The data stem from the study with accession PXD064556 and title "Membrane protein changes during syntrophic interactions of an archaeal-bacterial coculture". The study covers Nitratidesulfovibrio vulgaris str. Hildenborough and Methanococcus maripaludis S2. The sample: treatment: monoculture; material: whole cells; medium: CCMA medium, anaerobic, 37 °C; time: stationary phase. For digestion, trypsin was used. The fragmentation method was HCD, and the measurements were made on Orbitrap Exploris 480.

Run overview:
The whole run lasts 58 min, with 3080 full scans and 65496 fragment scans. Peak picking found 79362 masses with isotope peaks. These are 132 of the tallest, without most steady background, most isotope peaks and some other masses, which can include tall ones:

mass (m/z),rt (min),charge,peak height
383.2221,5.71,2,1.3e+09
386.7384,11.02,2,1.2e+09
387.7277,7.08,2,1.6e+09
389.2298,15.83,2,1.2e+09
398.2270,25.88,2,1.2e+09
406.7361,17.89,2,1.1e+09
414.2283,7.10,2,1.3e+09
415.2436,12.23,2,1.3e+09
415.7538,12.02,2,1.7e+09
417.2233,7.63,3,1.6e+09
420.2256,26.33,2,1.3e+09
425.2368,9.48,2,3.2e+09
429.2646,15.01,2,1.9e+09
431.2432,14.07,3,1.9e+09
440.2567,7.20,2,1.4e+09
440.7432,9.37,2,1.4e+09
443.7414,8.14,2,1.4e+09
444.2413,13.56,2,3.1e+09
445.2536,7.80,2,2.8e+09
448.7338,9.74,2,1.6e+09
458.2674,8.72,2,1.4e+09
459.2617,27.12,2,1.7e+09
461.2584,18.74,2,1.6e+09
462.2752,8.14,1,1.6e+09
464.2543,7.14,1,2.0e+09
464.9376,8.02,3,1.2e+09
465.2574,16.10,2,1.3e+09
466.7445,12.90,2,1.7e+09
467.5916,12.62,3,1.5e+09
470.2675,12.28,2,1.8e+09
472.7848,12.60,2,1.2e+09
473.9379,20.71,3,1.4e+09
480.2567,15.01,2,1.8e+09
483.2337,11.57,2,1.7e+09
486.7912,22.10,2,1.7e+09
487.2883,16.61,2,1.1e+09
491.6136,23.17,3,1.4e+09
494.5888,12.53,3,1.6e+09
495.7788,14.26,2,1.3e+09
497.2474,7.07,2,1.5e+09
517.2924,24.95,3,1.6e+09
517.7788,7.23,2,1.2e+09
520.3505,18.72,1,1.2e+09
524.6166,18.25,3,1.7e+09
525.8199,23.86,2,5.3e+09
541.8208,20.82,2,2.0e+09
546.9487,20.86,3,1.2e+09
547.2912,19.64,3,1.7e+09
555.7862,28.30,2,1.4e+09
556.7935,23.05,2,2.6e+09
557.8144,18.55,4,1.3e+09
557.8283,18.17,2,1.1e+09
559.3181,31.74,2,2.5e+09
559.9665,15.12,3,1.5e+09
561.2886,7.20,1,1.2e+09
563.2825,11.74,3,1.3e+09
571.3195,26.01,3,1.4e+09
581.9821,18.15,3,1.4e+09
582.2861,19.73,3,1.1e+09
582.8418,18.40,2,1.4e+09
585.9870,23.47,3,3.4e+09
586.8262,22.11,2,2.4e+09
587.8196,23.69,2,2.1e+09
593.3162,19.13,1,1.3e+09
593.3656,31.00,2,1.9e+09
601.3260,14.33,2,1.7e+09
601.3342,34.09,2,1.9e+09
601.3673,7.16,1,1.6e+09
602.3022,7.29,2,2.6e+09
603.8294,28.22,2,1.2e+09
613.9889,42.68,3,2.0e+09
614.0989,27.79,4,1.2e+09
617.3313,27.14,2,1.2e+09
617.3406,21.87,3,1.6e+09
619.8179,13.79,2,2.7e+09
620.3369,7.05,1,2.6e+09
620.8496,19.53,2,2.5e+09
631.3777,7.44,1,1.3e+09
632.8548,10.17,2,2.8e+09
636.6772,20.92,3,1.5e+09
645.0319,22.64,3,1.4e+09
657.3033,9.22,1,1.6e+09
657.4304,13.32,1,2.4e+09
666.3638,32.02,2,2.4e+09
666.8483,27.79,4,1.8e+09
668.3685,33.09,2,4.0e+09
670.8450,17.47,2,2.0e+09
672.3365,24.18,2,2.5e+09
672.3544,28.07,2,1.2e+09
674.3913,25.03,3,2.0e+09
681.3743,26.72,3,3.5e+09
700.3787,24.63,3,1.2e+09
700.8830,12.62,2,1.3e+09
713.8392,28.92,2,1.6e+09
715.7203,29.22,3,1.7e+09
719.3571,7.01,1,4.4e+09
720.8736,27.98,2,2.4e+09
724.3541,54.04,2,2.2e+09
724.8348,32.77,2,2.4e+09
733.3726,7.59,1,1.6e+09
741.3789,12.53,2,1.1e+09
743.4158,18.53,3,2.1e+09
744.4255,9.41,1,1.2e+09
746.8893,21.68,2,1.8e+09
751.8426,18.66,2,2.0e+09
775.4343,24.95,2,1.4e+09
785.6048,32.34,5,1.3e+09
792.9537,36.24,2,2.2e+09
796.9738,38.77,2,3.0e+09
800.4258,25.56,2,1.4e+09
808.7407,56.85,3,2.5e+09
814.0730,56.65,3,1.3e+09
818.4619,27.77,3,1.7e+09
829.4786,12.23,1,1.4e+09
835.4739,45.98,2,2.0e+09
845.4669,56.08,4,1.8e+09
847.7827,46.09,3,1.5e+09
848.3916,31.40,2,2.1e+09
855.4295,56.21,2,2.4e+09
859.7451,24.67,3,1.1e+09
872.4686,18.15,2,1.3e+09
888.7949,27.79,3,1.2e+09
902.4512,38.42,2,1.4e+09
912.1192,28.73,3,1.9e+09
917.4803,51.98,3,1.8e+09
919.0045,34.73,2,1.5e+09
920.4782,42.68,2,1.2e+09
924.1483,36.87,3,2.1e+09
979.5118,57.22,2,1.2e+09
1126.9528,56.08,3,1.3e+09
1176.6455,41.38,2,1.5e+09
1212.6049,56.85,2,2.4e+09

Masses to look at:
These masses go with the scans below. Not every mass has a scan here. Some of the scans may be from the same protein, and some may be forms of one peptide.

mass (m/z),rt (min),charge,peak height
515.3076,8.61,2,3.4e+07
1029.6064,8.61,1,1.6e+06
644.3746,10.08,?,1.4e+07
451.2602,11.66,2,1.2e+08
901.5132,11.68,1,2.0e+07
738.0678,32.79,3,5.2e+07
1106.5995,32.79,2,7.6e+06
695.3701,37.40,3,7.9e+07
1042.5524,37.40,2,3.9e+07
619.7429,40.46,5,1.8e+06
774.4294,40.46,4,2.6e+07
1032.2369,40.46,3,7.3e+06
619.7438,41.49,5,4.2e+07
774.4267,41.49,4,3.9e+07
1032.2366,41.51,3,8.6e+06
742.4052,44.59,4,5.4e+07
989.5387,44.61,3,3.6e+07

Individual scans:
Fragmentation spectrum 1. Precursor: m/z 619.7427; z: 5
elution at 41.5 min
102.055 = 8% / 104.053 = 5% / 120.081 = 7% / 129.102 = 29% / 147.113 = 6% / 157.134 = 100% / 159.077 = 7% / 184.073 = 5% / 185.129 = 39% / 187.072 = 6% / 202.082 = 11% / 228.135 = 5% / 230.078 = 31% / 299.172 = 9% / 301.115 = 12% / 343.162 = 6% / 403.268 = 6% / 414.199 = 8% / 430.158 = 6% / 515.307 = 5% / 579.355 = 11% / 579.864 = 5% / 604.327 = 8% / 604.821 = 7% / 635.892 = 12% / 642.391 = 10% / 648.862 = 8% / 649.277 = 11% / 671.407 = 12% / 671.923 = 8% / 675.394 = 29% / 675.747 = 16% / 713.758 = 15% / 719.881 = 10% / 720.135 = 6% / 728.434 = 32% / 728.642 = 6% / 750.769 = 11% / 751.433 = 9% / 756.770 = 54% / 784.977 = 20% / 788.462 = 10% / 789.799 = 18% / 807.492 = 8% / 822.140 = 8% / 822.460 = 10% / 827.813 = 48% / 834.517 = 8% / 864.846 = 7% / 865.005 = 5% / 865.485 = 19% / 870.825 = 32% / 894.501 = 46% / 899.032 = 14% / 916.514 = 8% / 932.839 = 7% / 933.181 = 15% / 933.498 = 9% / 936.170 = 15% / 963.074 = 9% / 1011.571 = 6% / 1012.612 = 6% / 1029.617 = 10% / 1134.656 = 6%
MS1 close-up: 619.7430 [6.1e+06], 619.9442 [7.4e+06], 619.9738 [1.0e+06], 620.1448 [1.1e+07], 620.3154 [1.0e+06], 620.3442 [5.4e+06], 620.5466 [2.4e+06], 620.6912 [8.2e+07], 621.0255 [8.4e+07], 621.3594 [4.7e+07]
First choice: ALNDAENVEDVKEVLNAIKLQIGSQGAKK [0.99]
From: Conserved hypothetical archaeal protein (MMP1586, Q6LWW8)
Fragment assignments: 102.055 imm(E), 129.102 y1-H2O+, 147.113 y1+, 157.134 a2+, 159.077 int. DA-CO, 185.129 b2+, 187.072 int. DA, 202.082 int. ND-CO, 228.135 int. LN, 230.078 int. ND, 299.172 b3+, 301.115 int. NDA, 343.162 int. LND, 403.268 y4+, 414.199 b4+, 430.158 int. NDAE, 515.307 y10++, 579.355 y11++, 635.892 y12++, 642.391 y18+++, 671.407 y13++, 713.758 y20+++, 728.434 y14++, 756.770 y21+++, 784.977 y15++, 788.462 y8+, 789.799 y22+++, 827.813 y23+++, 834.517 y16++, 870.825 y24+++, 894.501 y25+++, 899.032 y17++, 916.514 y9+, 932.839 y26+++, 933.181 y26+++ M+1, 963.074 y18++, 1012.612 y19++, 1029.617 y10+, 1134.656 y21++

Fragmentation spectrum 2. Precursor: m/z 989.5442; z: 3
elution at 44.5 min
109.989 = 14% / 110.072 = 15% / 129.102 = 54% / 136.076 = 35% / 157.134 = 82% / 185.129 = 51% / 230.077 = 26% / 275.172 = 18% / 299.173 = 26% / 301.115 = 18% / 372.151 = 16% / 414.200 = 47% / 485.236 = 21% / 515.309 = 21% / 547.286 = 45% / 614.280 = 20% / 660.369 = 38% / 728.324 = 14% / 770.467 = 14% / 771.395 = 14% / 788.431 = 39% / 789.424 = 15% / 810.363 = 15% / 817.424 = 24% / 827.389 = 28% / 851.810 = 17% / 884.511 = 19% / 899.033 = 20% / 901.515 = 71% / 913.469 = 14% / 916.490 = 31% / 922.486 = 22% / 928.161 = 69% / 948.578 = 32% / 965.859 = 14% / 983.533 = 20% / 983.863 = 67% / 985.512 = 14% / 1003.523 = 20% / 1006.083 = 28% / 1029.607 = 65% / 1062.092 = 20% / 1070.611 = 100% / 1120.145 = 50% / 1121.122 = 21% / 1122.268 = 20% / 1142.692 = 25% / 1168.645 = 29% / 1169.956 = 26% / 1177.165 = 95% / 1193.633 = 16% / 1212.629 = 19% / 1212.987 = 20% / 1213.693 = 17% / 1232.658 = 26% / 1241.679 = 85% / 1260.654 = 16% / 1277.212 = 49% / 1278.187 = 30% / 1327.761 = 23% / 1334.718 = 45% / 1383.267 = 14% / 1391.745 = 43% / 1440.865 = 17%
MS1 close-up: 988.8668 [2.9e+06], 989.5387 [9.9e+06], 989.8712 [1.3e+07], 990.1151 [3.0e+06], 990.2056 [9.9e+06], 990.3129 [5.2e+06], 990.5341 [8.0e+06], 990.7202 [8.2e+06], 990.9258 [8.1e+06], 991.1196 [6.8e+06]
Relative to scan 1, this peptide measures about 128.07 Da lighter. The peaks in common include that scan's b2+, b3+ and b4+. Shifted by that mass, divided by the ion's charge: that scan's y9+ to 788.431 (y8+ here), y11++ to 515.309 (y10++ here), y16++ to 770.467 (y15++ here), y18++ to 899.033 (y17++ here), y19++ to 948.578 (y18++ here).
First choice: ALNDAENVEDVKEVLNAIKLQIGSQGAK [0.90]
From: Conserved hypothetical archaeal protein (MMP1586, Q6LWW8)
Fragment assignments: 129.102 y1-H2O+, 157.134 a2+, 185.129 b2+, 230.077 int. ND, 275.172 y3+, 299.173 b3+, 301.115 int. NDA, 414.200 b4+, 485.236 b5+, 515.309 y10++, 547.286 y6+, 614.280 b6+, 660.369 y7+, 728.324 b7+, 770.467 y15++, 771.395 y8-NH3+, 788.431 y8+, 810.363 b8-NH3+, 827.389 b8+, 899.033 y17++, 901.515 y9+, 928.161 y26+++, 948.578 y18++, 965.859 y27+++, 983.533 p-H2O+++, 983.863 p-NH3+++, 1006.083 y19++, 1029.607 y10+, 1062.092 y20-NH3++, 1070.611 y20++, 1120.145 y21++, 1142.692 y11+, 1168.645 y22-NH3++, 1177.165 y22++, 1241.679 y23++, 1277.212 y24++, 1327.761 y13+, 1334.718 y25++, 1391.745 y26++, 1440.865 y14+

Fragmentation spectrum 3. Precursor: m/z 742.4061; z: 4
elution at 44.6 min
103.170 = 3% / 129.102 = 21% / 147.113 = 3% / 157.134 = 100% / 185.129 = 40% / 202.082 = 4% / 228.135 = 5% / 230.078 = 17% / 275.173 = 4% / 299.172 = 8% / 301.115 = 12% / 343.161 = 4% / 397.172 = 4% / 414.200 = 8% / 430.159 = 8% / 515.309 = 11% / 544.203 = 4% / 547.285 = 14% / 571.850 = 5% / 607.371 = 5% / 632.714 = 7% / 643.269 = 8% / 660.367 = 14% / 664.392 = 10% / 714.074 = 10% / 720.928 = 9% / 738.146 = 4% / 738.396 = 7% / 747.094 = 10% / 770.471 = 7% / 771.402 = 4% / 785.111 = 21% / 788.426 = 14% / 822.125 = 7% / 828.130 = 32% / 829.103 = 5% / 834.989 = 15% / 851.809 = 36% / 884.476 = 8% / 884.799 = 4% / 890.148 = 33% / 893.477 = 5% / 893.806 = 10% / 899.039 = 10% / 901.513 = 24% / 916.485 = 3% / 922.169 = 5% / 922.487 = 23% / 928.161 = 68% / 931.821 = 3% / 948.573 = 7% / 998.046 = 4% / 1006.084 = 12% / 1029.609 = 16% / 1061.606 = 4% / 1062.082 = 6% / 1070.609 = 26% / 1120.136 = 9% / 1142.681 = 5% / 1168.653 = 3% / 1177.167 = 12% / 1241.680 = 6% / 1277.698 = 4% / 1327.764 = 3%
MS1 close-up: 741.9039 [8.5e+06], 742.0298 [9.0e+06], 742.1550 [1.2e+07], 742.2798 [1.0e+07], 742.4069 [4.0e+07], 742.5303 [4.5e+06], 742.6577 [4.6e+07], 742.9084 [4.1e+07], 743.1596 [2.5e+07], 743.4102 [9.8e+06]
Same neutral mass as scan 2, at another charge and at about the same time. Shared peaks include that scan's y17++, y18++, y19++, y20++, y21++, y22++, y23++ and y26+++.
First choice: ALNDAENVEDVKEVLNAIKLQIGSQGAK [0.99]
From: Conserved hypothetical archaeal protein (MMP1586, Q6LWW8)
Fragment assignments: 129.102 y1-H2O+, 147.113 y1+, 157.134 a2+, 185.129 b2+, 202.082 int. ND-CO, 228.135 int. LN, 230.078 int. ND, 275.173 y3+, 299.172 b3+, 301.115 int. NDA, 343.161 int. LND, 397.172 b4-NH3+, 414.200 b4+, 430.159 int. NDAE, 515.309 y10++, 547.285 y6+, 571.850 y11++, 607.371 y12++, 632.714 y18+++, 660.367 y7+, 664.392 y13++, 714.074 y20+++, 720.928 y14++, 738.146 p-NH3++++, 738.396 p-NH3++++ M+1, 747.094 y21+++, 770.471 y15++, 771.402 y8-NH3+, 785.111 y22+++, 788.426 y8+, 828.130 y23+++, 834.989 y16++, 851.809 y24+++, 884.476 y9-NH3+, 890.148 y25+++, 899.039 y17++, 901.513 y9+, 928.161 y26+++, 948.573 y18++, 1006.084 y19++, 1029.609 y10+, 1061.606 y20-H2O++, 1062.082 y20-NH3++, 1070.609 y20++, 1120.136 y21++, 1142.681 y11+, 1168.653 y22-NH3++, 1177.167 y22++, 1241.680 y23++, 1327.764 y13+

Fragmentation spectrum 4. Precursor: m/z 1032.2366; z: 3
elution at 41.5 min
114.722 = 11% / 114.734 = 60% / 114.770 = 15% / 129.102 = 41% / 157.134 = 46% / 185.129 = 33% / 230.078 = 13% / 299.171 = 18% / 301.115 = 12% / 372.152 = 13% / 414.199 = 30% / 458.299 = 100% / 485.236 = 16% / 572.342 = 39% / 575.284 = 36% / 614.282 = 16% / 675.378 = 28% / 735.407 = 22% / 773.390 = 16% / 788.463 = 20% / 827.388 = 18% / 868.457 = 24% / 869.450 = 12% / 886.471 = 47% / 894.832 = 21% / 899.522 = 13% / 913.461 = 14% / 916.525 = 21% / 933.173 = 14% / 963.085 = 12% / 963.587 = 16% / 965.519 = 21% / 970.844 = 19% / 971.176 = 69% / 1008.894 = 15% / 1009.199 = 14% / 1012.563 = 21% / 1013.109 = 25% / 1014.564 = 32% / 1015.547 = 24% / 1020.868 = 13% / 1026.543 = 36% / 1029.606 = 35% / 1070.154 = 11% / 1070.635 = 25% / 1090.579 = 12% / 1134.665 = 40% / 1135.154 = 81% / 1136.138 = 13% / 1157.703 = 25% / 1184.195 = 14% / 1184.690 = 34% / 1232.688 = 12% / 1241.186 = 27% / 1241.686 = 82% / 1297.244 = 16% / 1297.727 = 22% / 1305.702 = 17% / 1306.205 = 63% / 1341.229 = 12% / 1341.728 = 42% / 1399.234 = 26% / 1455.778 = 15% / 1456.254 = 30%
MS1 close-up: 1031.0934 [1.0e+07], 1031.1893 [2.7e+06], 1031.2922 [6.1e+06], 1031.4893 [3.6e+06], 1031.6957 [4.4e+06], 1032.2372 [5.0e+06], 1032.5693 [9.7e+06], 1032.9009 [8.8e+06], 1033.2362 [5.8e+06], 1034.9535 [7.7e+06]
Same neutral mass as scan 1, in a different charge state and at about the same time. The peaks in common include that scan's b2+, b3+, b4+, y8+, y9+, y10+, y18++ and y21++.
First choice: ALNDAENVEDVKEVLNAIKLQIGSQGAKK [0.90]
From: Conserved hypothetical archaeal protein (MMP1586, Q6LWW8)
Fragment assignments: 129.102 y1-H2O+, 157.134 a2+, 185.129 b2+, 299.171 b3+, 301.115 int. NDA, 414.199 b4+, 485.236 b5+, 614.282 b6+, 675.378 y7+, 788.463 y8+, 827.388 b8+, 916.525 y9+, 963.085 y18++, 963.587 y18++ M+1, 1026.543 p-NH3+++, 1029.606 y10+, 1134.665 y21++, 1157.703 y11+, 1184.195 y22++, 1184.690 y22++ M+1, 1232.688 y23-NH3++, 1341.229 y25++, 1455.778 y27++

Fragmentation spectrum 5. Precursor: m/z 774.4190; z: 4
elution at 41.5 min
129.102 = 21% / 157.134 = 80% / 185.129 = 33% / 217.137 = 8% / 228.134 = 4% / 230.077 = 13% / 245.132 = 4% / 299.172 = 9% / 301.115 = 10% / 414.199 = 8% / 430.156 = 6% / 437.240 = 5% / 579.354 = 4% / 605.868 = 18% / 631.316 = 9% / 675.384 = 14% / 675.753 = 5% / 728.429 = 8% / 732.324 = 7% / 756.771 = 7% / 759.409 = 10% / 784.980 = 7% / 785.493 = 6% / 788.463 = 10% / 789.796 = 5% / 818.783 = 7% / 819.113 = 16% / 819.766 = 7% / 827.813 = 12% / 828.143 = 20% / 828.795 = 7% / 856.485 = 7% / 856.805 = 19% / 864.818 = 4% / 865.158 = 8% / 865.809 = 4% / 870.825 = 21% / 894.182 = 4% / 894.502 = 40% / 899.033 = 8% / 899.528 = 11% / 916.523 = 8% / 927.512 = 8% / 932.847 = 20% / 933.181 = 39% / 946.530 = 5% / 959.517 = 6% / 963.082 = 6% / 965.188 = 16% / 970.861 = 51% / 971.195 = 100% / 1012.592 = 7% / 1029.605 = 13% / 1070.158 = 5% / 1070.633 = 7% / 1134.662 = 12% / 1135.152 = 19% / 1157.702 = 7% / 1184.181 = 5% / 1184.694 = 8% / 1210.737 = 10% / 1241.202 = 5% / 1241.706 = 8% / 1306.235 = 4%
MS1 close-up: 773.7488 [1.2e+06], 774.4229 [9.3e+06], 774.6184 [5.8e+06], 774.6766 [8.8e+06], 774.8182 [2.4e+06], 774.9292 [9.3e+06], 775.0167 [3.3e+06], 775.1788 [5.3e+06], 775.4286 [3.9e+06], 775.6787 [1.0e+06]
The same neutral mass as scan 1, in a different charge state and at about the same time. The peaks in common include that scan's y18++, y21++, y21+++, y22+++, y23+++, y24+++, y25+++ and y26+++.
First choice: ALNDAENVEDVKEVLNAIKLQIGSQGAKK [0.90]
From: Conserved hypothetical archaeal protein (MMP1586, Q6LWW8)
Fragment assignments: 129.102 y1-H2O+, 157.134 a2+, 185.129 b2+, 228.134 int. LN, 230.077 int. ND, 299.172 b3+, 301.115 int. NDA, 414.199 b4+, 430.156 int. NDAE, 579.354 y11++, 675.384 y7+, 728.429 y14++, 756.771 y21+++, 784.980 y15++, 788.463 y8+, 789.796 y22+++, 827.813 y23+++, 828.143 y23+++ M+1, 870.825 y24+++, 894.502 y25+++, 899.033 y17++, 899.528 y17++ M+1, 916.523 y9+, 932.847 y26+++, 933.181 y26+++ M+1, 963.082 y18++, 970.861 y27+++, 971.195 y27+++ M+1, 1012.592 y10-NH3+, 1029.605 y10+, 1134.662 y21++, 1157.702 y11+, 1184.181 y22++, 1241.202 y23++, 1241.706 y23++ M+1

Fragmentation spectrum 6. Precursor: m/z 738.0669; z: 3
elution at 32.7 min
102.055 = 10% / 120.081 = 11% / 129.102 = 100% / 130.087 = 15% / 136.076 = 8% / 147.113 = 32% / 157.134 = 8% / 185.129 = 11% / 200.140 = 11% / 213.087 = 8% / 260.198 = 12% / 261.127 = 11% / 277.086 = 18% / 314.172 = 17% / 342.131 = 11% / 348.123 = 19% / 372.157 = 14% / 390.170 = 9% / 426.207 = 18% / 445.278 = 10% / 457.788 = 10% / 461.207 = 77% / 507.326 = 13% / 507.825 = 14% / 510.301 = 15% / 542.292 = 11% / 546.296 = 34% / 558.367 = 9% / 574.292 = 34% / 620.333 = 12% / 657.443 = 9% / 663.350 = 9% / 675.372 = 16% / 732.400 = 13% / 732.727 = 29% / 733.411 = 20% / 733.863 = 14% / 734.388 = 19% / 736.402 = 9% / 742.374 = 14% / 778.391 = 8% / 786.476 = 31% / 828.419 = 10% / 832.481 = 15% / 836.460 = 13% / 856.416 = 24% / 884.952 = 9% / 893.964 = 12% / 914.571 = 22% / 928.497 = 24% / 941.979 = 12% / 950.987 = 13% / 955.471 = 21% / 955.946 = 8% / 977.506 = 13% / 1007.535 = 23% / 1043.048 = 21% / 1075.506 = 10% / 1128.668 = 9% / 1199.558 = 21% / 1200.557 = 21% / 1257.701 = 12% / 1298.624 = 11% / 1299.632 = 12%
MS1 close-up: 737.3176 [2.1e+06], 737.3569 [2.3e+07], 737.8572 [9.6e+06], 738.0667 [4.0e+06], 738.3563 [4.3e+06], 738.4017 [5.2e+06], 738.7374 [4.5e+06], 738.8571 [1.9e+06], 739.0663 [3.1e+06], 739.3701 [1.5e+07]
First choice: KALNDAENVEDVKEVLNAIK [0.99]
From: Conserved hypothetical archaeal protein (MMP1586, Q6LWW8)
Fragment assignments: 102.055 imm(E), 129.102 y1-H2O+, 130.087 y1-NH3+, 147.113 y1+, 200.140 b2+, 260.198 y2+, 445.278 y4+, 457.788 y8++, 507.326 y9++, 507.825 y9++ M+1, 542.292 b5+, 558.367 y5+, 732.400 p-NH3+++, 742.374 b7+, 778.391 b14++, 786.476 y7+, 828.419 a8+, 856.416 b8+, 884.952 y16-NH3++, 914.571 y8+, 941.979 y17-NH3++, 1128.668 y10+, 1199.558 b11+, 1200.557 b11+ M+1, 1257.701 y11+, 1298.624 b12+, 1299.632 b12+ M+1

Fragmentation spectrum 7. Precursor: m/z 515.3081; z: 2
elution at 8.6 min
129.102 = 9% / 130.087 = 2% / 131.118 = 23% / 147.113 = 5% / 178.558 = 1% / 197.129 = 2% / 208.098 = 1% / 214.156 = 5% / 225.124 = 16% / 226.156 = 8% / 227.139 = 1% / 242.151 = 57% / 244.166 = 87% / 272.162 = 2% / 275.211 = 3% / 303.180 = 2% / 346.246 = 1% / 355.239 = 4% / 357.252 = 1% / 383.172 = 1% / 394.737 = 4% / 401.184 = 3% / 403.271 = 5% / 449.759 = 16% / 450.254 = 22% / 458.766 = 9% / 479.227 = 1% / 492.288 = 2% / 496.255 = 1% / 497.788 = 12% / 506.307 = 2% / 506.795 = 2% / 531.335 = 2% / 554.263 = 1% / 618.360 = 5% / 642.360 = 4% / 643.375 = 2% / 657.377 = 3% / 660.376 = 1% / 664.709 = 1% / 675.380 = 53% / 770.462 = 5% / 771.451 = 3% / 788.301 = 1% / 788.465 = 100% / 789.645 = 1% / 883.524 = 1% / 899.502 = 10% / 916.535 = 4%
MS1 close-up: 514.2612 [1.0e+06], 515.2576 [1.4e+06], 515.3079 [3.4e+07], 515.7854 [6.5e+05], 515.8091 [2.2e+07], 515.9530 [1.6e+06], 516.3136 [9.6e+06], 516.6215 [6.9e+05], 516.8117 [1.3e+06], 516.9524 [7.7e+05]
Compared with scan 5, the neutral mass is about 2065.05 Da lighter. Recurring here: scan 5's y7+, y8+ and y9+.
First choice: LQIGSQGAKK [0.99]
From: Conserved hypothetical archaeal protein (MMP1586, Q6LWW8)
Fragment assignments: 129.102 y1-H2O+, 130.087 y1-NH3+, 147.113 y1+, 214.156 a2+, 225.124 b2-NH3+, 242.151 b2+, 275.211 y2+, 346.246 y3+, 355.239 b3+, 394.737 y8++, 403.271 y4+, 449.759 y9-H2O++, 450.254 y9-NH3++, 458.766 y9++, 506.307 p-H2O++, 506.795 p-NH3++, 618.360 y6+, 657.377 y7-H2O+, 675.380 y7+, 770.462 y8-H2O+, 788.465 y8+, 899.502 y9-NH3+, 916.535 y9+

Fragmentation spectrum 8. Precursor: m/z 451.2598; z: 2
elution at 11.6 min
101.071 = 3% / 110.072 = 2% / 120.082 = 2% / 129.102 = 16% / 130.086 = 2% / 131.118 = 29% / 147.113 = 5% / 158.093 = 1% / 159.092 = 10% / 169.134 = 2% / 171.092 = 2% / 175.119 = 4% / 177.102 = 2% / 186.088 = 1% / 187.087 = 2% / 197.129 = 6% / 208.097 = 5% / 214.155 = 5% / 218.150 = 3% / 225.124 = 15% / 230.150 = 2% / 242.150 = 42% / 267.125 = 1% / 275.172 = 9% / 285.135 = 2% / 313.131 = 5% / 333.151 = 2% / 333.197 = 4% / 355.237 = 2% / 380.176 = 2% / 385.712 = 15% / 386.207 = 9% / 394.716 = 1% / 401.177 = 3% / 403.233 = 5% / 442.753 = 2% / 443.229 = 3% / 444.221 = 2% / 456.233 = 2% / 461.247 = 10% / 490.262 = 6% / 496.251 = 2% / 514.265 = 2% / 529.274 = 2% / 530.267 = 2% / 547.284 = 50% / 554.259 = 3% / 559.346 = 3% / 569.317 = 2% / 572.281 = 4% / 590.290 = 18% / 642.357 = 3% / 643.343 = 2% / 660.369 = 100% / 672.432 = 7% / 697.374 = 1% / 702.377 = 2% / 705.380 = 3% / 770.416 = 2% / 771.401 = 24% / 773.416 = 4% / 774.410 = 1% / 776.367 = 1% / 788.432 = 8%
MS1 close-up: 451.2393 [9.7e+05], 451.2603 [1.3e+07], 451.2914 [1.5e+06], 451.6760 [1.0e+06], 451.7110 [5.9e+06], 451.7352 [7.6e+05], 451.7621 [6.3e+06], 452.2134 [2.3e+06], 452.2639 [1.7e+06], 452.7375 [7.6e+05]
Relative to scan 7, the neutral mass is about 128.10 Da lighter. Shared peaks include scan 7's b2+, b3+ and y1+. Shifted by that mass: that scan's y3+ to 218.150 (y2+ here), y4+ to 275.172 (y3+ here), y6+ to 490.262 (y5+ here), y7+ to 547.284 (y6+ here), y8+ to 660.369 (y7+ here).
First choice: LQIGSQGAK [0.99]
From: Conserved hypothetical archaeal protein (MMP1586, Q6LWW8)
Fragment assignments: 101.071 imm(Q), 129.102 y1-H2O+, 130.086 y1-NH3+, 147.113 y1+, 158.093 int. QG-CO, 186.088 int. QG, 214.155 a2+, 218.150 y2+, 225.124 b2-NH3+, 242.150 b2+, 275.172 y3+, 355.237 b3+, 385.712 y8-H2O++, 386.207 y4-NH3+, 394.716 y8++, 403.233 y4+, 490.262 y5+, 529.274 y6-H2O+, 547.284 y6+, 642.357 y7-H2O+, 643.343 y7-NH3+, 660.369 y7+, 770.416 y8-H2O+, 771.401 y8-NH3+, 788.432 y8+

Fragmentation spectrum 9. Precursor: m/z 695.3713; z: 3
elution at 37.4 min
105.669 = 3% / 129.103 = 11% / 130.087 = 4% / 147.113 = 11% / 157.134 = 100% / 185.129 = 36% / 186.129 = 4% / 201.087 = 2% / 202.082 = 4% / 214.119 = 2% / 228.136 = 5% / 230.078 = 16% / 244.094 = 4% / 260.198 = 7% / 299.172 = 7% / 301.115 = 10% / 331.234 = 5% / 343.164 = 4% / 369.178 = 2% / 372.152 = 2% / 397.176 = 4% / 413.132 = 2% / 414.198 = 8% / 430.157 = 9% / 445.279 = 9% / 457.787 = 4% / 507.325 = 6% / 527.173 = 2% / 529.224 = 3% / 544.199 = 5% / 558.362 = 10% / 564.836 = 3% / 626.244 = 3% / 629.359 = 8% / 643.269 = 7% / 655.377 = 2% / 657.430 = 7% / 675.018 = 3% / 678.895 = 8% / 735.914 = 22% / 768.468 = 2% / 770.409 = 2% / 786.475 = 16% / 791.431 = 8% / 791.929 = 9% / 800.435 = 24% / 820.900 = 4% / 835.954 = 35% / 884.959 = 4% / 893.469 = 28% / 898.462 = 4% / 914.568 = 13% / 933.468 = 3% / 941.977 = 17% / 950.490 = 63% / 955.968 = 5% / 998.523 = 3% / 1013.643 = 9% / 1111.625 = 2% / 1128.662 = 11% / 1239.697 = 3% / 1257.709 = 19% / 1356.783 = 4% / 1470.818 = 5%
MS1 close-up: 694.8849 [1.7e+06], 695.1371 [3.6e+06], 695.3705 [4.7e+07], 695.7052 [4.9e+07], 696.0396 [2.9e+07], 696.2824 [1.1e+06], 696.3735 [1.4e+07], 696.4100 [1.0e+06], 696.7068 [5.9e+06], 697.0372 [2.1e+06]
Relative to scan 6, the neutral mass is about 128.09 Da lighter. The peaks in common include that scan's y4+, y5+, y7+, y8+, y8++, y9++, y10+ and y11+. Shifted by that mass: that scan's b5+ to 414.198 (b4+ here).
First choice: ALNDAENVEDVKEVLNAIK [0.99]
From: Conserved hypothetical archaeal protein (MMP1586, Q6LWW8)
Fragment assignments: 129.103 y1-H2O+, 130.087 y1-NH3+, 147.113 y1+, 157.134 a2+, 185.129 b2+, 201.087 int. AE, 202.082 int. ND-CO, 214.119 int. NV, 228.136 int. LN, 230.078 int. ND, 244.094 int. EN, 260.198 y2+, 299.172 b3+, 301.115 int. NDA, 331.234 y3+, 343.164 int. LND, 397.176 b4-NH3+, 414.198 b4+, 430.157 int. NDAE, 445.279 y4+, 457.787 y8++, 507.325 y9++, 558.362 y5+, 564.836 y10++, 629.359 y11++, 657.430 y6+, 678.895 y12++, 735.914 y13++, 768.468 y7-H2O+, 786.475 y7+, 791.431 y14-H2O++, 791.929 y14-NH3++, 800.435 y14++, 835.954 y15++, 884.959 y16-NH3++, 893.469 y16++, 914.568 y8+, 941.977 y17-NH3++, 950.490 y17++, 998.523 y18-NH3++, 1013.643 y9+, 1128.662 y10+, 1239.697 y11-H2O+, 1257.709 y11+, 1356.783 y12+, 1470.818 y13+

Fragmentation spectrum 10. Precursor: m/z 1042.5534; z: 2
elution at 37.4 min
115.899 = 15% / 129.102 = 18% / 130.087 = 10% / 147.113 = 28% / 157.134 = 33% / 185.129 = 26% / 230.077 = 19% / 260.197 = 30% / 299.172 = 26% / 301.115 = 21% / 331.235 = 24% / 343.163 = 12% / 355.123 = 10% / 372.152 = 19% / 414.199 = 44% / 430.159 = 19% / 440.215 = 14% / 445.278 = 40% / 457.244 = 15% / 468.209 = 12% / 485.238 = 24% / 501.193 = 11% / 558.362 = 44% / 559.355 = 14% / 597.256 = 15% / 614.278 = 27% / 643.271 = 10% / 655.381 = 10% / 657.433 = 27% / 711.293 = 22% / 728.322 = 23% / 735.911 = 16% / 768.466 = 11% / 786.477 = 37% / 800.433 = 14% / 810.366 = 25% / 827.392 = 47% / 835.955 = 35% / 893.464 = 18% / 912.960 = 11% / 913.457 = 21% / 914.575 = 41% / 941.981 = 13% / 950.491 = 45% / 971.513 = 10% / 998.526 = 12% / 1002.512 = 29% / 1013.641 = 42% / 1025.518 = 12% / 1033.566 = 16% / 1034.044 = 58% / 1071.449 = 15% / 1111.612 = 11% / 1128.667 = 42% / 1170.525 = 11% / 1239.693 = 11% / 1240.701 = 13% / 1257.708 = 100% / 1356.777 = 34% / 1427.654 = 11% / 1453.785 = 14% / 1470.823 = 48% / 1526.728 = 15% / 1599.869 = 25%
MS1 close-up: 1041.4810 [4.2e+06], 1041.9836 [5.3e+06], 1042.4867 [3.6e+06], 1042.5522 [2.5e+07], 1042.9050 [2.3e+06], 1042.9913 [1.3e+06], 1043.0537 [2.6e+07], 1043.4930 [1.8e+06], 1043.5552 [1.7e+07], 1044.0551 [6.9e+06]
Same neutral mass as scan 9, at another charge and at about the same time. Recurring here: scan 9's y11+, y12+, y13+, y13++, y14++, y15++, y16++ and y17++.
First choice: ALNDAENVEDVKEVLNAIK [0.99]
From: Conserved hypothetical archaeal protein (MMP1586, Q6LWW8)
Fragment assignments: 129.102 y1-H2O+, 130.087 y1-NH3+, 147.113 y1+, 157.134 a2+, 185.129 b2+, 230.077 int. ND, 260.197 y2+, 299.172 b3+, 301.115 int. NDA, 331.235 y3+, 343.163 int. LND, 414.199 b4+, 430.159 int. NDAE, 445.278 y4+, 457.244 a5+, 468.209 b5-NH3+, 485.238 b5+, 558.362 y5+, 597.256 b6-NH3+, 614.278 b6+, 657.433 y6+, 711.293 b7-NH3+, 728.322 b7+, 735.911 y13++, 768.466 y7-H2O+, 786.477 y7+, 800.433 y14++, 810.366 b8-NH3+, 827.392 b8+, 835.955 y15++, 893.464 y16++, 912.960 b17++, 913.457 b17++ M+1, 914.575 y8+, 941.981 y17-NH3++, 950.491 y17++, 998.526 y18-NH3++, 1013.641 y9+, 1034.044 p-NH3++, 1071.449 b10+, 1128.667 y10+, 1170.525 b11+, 1239.693 y11-H2O+, 1240.701 y11-H2O+ M+1, 1257.708 y11+, 1356.777 y12+, 1427.654 b13+, 1453.785 y13-NH3+, 1470.823 y13+, 1526.728 b14+, 1599.869 y14+

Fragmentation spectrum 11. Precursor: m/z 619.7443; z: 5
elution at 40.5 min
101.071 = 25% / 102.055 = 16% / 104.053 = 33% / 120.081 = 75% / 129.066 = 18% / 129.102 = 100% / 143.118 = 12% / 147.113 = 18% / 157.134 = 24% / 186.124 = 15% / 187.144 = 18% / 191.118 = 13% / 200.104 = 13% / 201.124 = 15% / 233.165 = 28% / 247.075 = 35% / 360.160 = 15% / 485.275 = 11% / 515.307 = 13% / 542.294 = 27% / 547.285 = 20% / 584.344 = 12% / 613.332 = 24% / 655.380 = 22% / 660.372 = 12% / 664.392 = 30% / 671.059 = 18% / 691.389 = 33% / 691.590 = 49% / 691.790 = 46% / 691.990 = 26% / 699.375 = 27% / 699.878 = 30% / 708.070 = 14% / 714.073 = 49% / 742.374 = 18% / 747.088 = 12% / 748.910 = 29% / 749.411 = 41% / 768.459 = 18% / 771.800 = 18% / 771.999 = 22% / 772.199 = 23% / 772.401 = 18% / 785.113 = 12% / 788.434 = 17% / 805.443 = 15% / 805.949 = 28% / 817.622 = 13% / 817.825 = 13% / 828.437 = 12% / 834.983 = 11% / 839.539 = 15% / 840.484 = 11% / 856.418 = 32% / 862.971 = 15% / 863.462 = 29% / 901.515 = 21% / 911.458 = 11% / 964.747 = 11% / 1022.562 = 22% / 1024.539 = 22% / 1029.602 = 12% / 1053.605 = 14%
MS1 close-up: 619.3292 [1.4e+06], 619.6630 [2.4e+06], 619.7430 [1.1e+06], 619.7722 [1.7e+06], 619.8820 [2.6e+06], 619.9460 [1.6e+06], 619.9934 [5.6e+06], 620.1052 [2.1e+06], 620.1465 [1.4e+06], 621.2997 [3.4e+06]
Relative to scan 2, the neutral mass is about 128.07 Da heavier. Recurring here: scan 2's y6+, y7+, y8+, y9+, y10+ and y10++. Moved by the same mass: that scan's b7+ to 856.418 (b8+ here).
First choice: KALNDAENVEDVKEVLNAIKLQIGSQGAK [0.99]
From: Conserved hypothetical archaeal protein (MMP1586, Q6LWW8)
Fragment assignments: 101.071 imm(Q), 102.055 imm(E), 129.102 y1-H2O+, 147.113 y1+, 201.124 y2-NH3+, 515.307 y10++, 542.294 b5+, 547.285 y6+, 613.332 b6+, 655.380 y13-H2O++, 660.372 y7+, 664.392 y13++, 671.059 y19+++, 714.073 y20+++, 742.374 b7+, 785.113 y22+++, 788.434 y8+, 834.983 y16++, 856.418 b8+, 901.515 y9+, 1024.539 b19-H2O++, 1029.602 y10+

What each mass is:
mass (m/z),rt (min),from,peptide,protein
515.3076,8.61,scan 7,LQIGSQGAKK,Conserved hypothetical archaeal protein (Q6LWW8)
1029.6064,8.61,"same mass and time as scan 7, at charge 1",LQIGSQGAKK,Conserved hypothetical archaeal protein (Q6LWW8)
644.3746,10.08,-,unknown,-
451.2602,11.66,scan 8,LQIGSQGAK,Conserved hypothetical archaeal protein (Q6LWW8)
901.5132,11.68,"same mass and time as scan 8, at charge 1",LQIGSQGAK,Conserved hypothetical archaeal protein (Q6LWW8)
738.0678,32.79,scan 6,KALNDAENVEDVKEVLNAIK,Conserved hypothetical archaeal protein (Q6LWW8)
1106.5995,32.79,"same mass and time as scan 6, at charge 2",KALNDAENVEDVKEVLNAIK,Conserved hypothetical archaeal protein (Q6LWW8)
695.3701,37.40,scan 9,ALNDAENVEDVKEVLNAIK,Conserved hypothetical archaeal protein (Q6LWW8)
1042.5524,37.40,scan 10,ALNDAENVEDVKEVLNAIK,Conserved hypothetical archaeal protein (Q6LWW8)
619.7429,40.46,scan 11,KALNDAENVEDVKEVLNAIKLQIGSQGAK,Conserved hypothetical archaeal protein (Q6LWW8)
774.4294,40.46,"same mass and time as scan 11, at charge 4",KALNDAENVEDVKEVLNAIKLQIGSQGAK,Conserved hypothetical archaeal protein (Q6LWW8)
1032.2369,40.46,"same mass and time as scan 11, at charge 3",KALNDAENVEDVKEVLNAIKLQIGSQGAK,Conserved hypothetical archaeal protein (Q6LWW8)
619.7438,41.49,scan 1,ALNDAENVEDVKEVLNAIKLQIGSQGAKK,Conserved hypothetical archaeal protein (Q6LWW8)
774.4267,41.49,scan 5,ALNDAENVEDVKEVLNAIKLQIGSQGAKK,Conserved hypothetical archaeal protein (Q6LWW8)
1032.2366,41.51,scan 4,ALNDAENVEDVKEVLNAIKLQIGSQGAKK,Conserved hypothetical archaeal protein (Q6LWW8)
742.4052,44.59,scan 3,ALNDAENVEDVKEVLNAIKLQIGSQGAK,Conserved hypothetical archaeal protein (Q6LWW8)
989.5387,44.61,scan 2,ALNDAENVEDVKEVLNAIKLQIGSQGAK,Conserved hypothetical archaeal protein (Q6LWW8)

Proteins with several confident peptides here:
- Scans 1, 2, 3, 4, 5, 6, 7, 8, 9, 10 and 11: 7 peptides of Conserved hypothetical archaeal protein (MMP1586, Q6LWW8). These scans cover residues 47-76 of its 80 residues.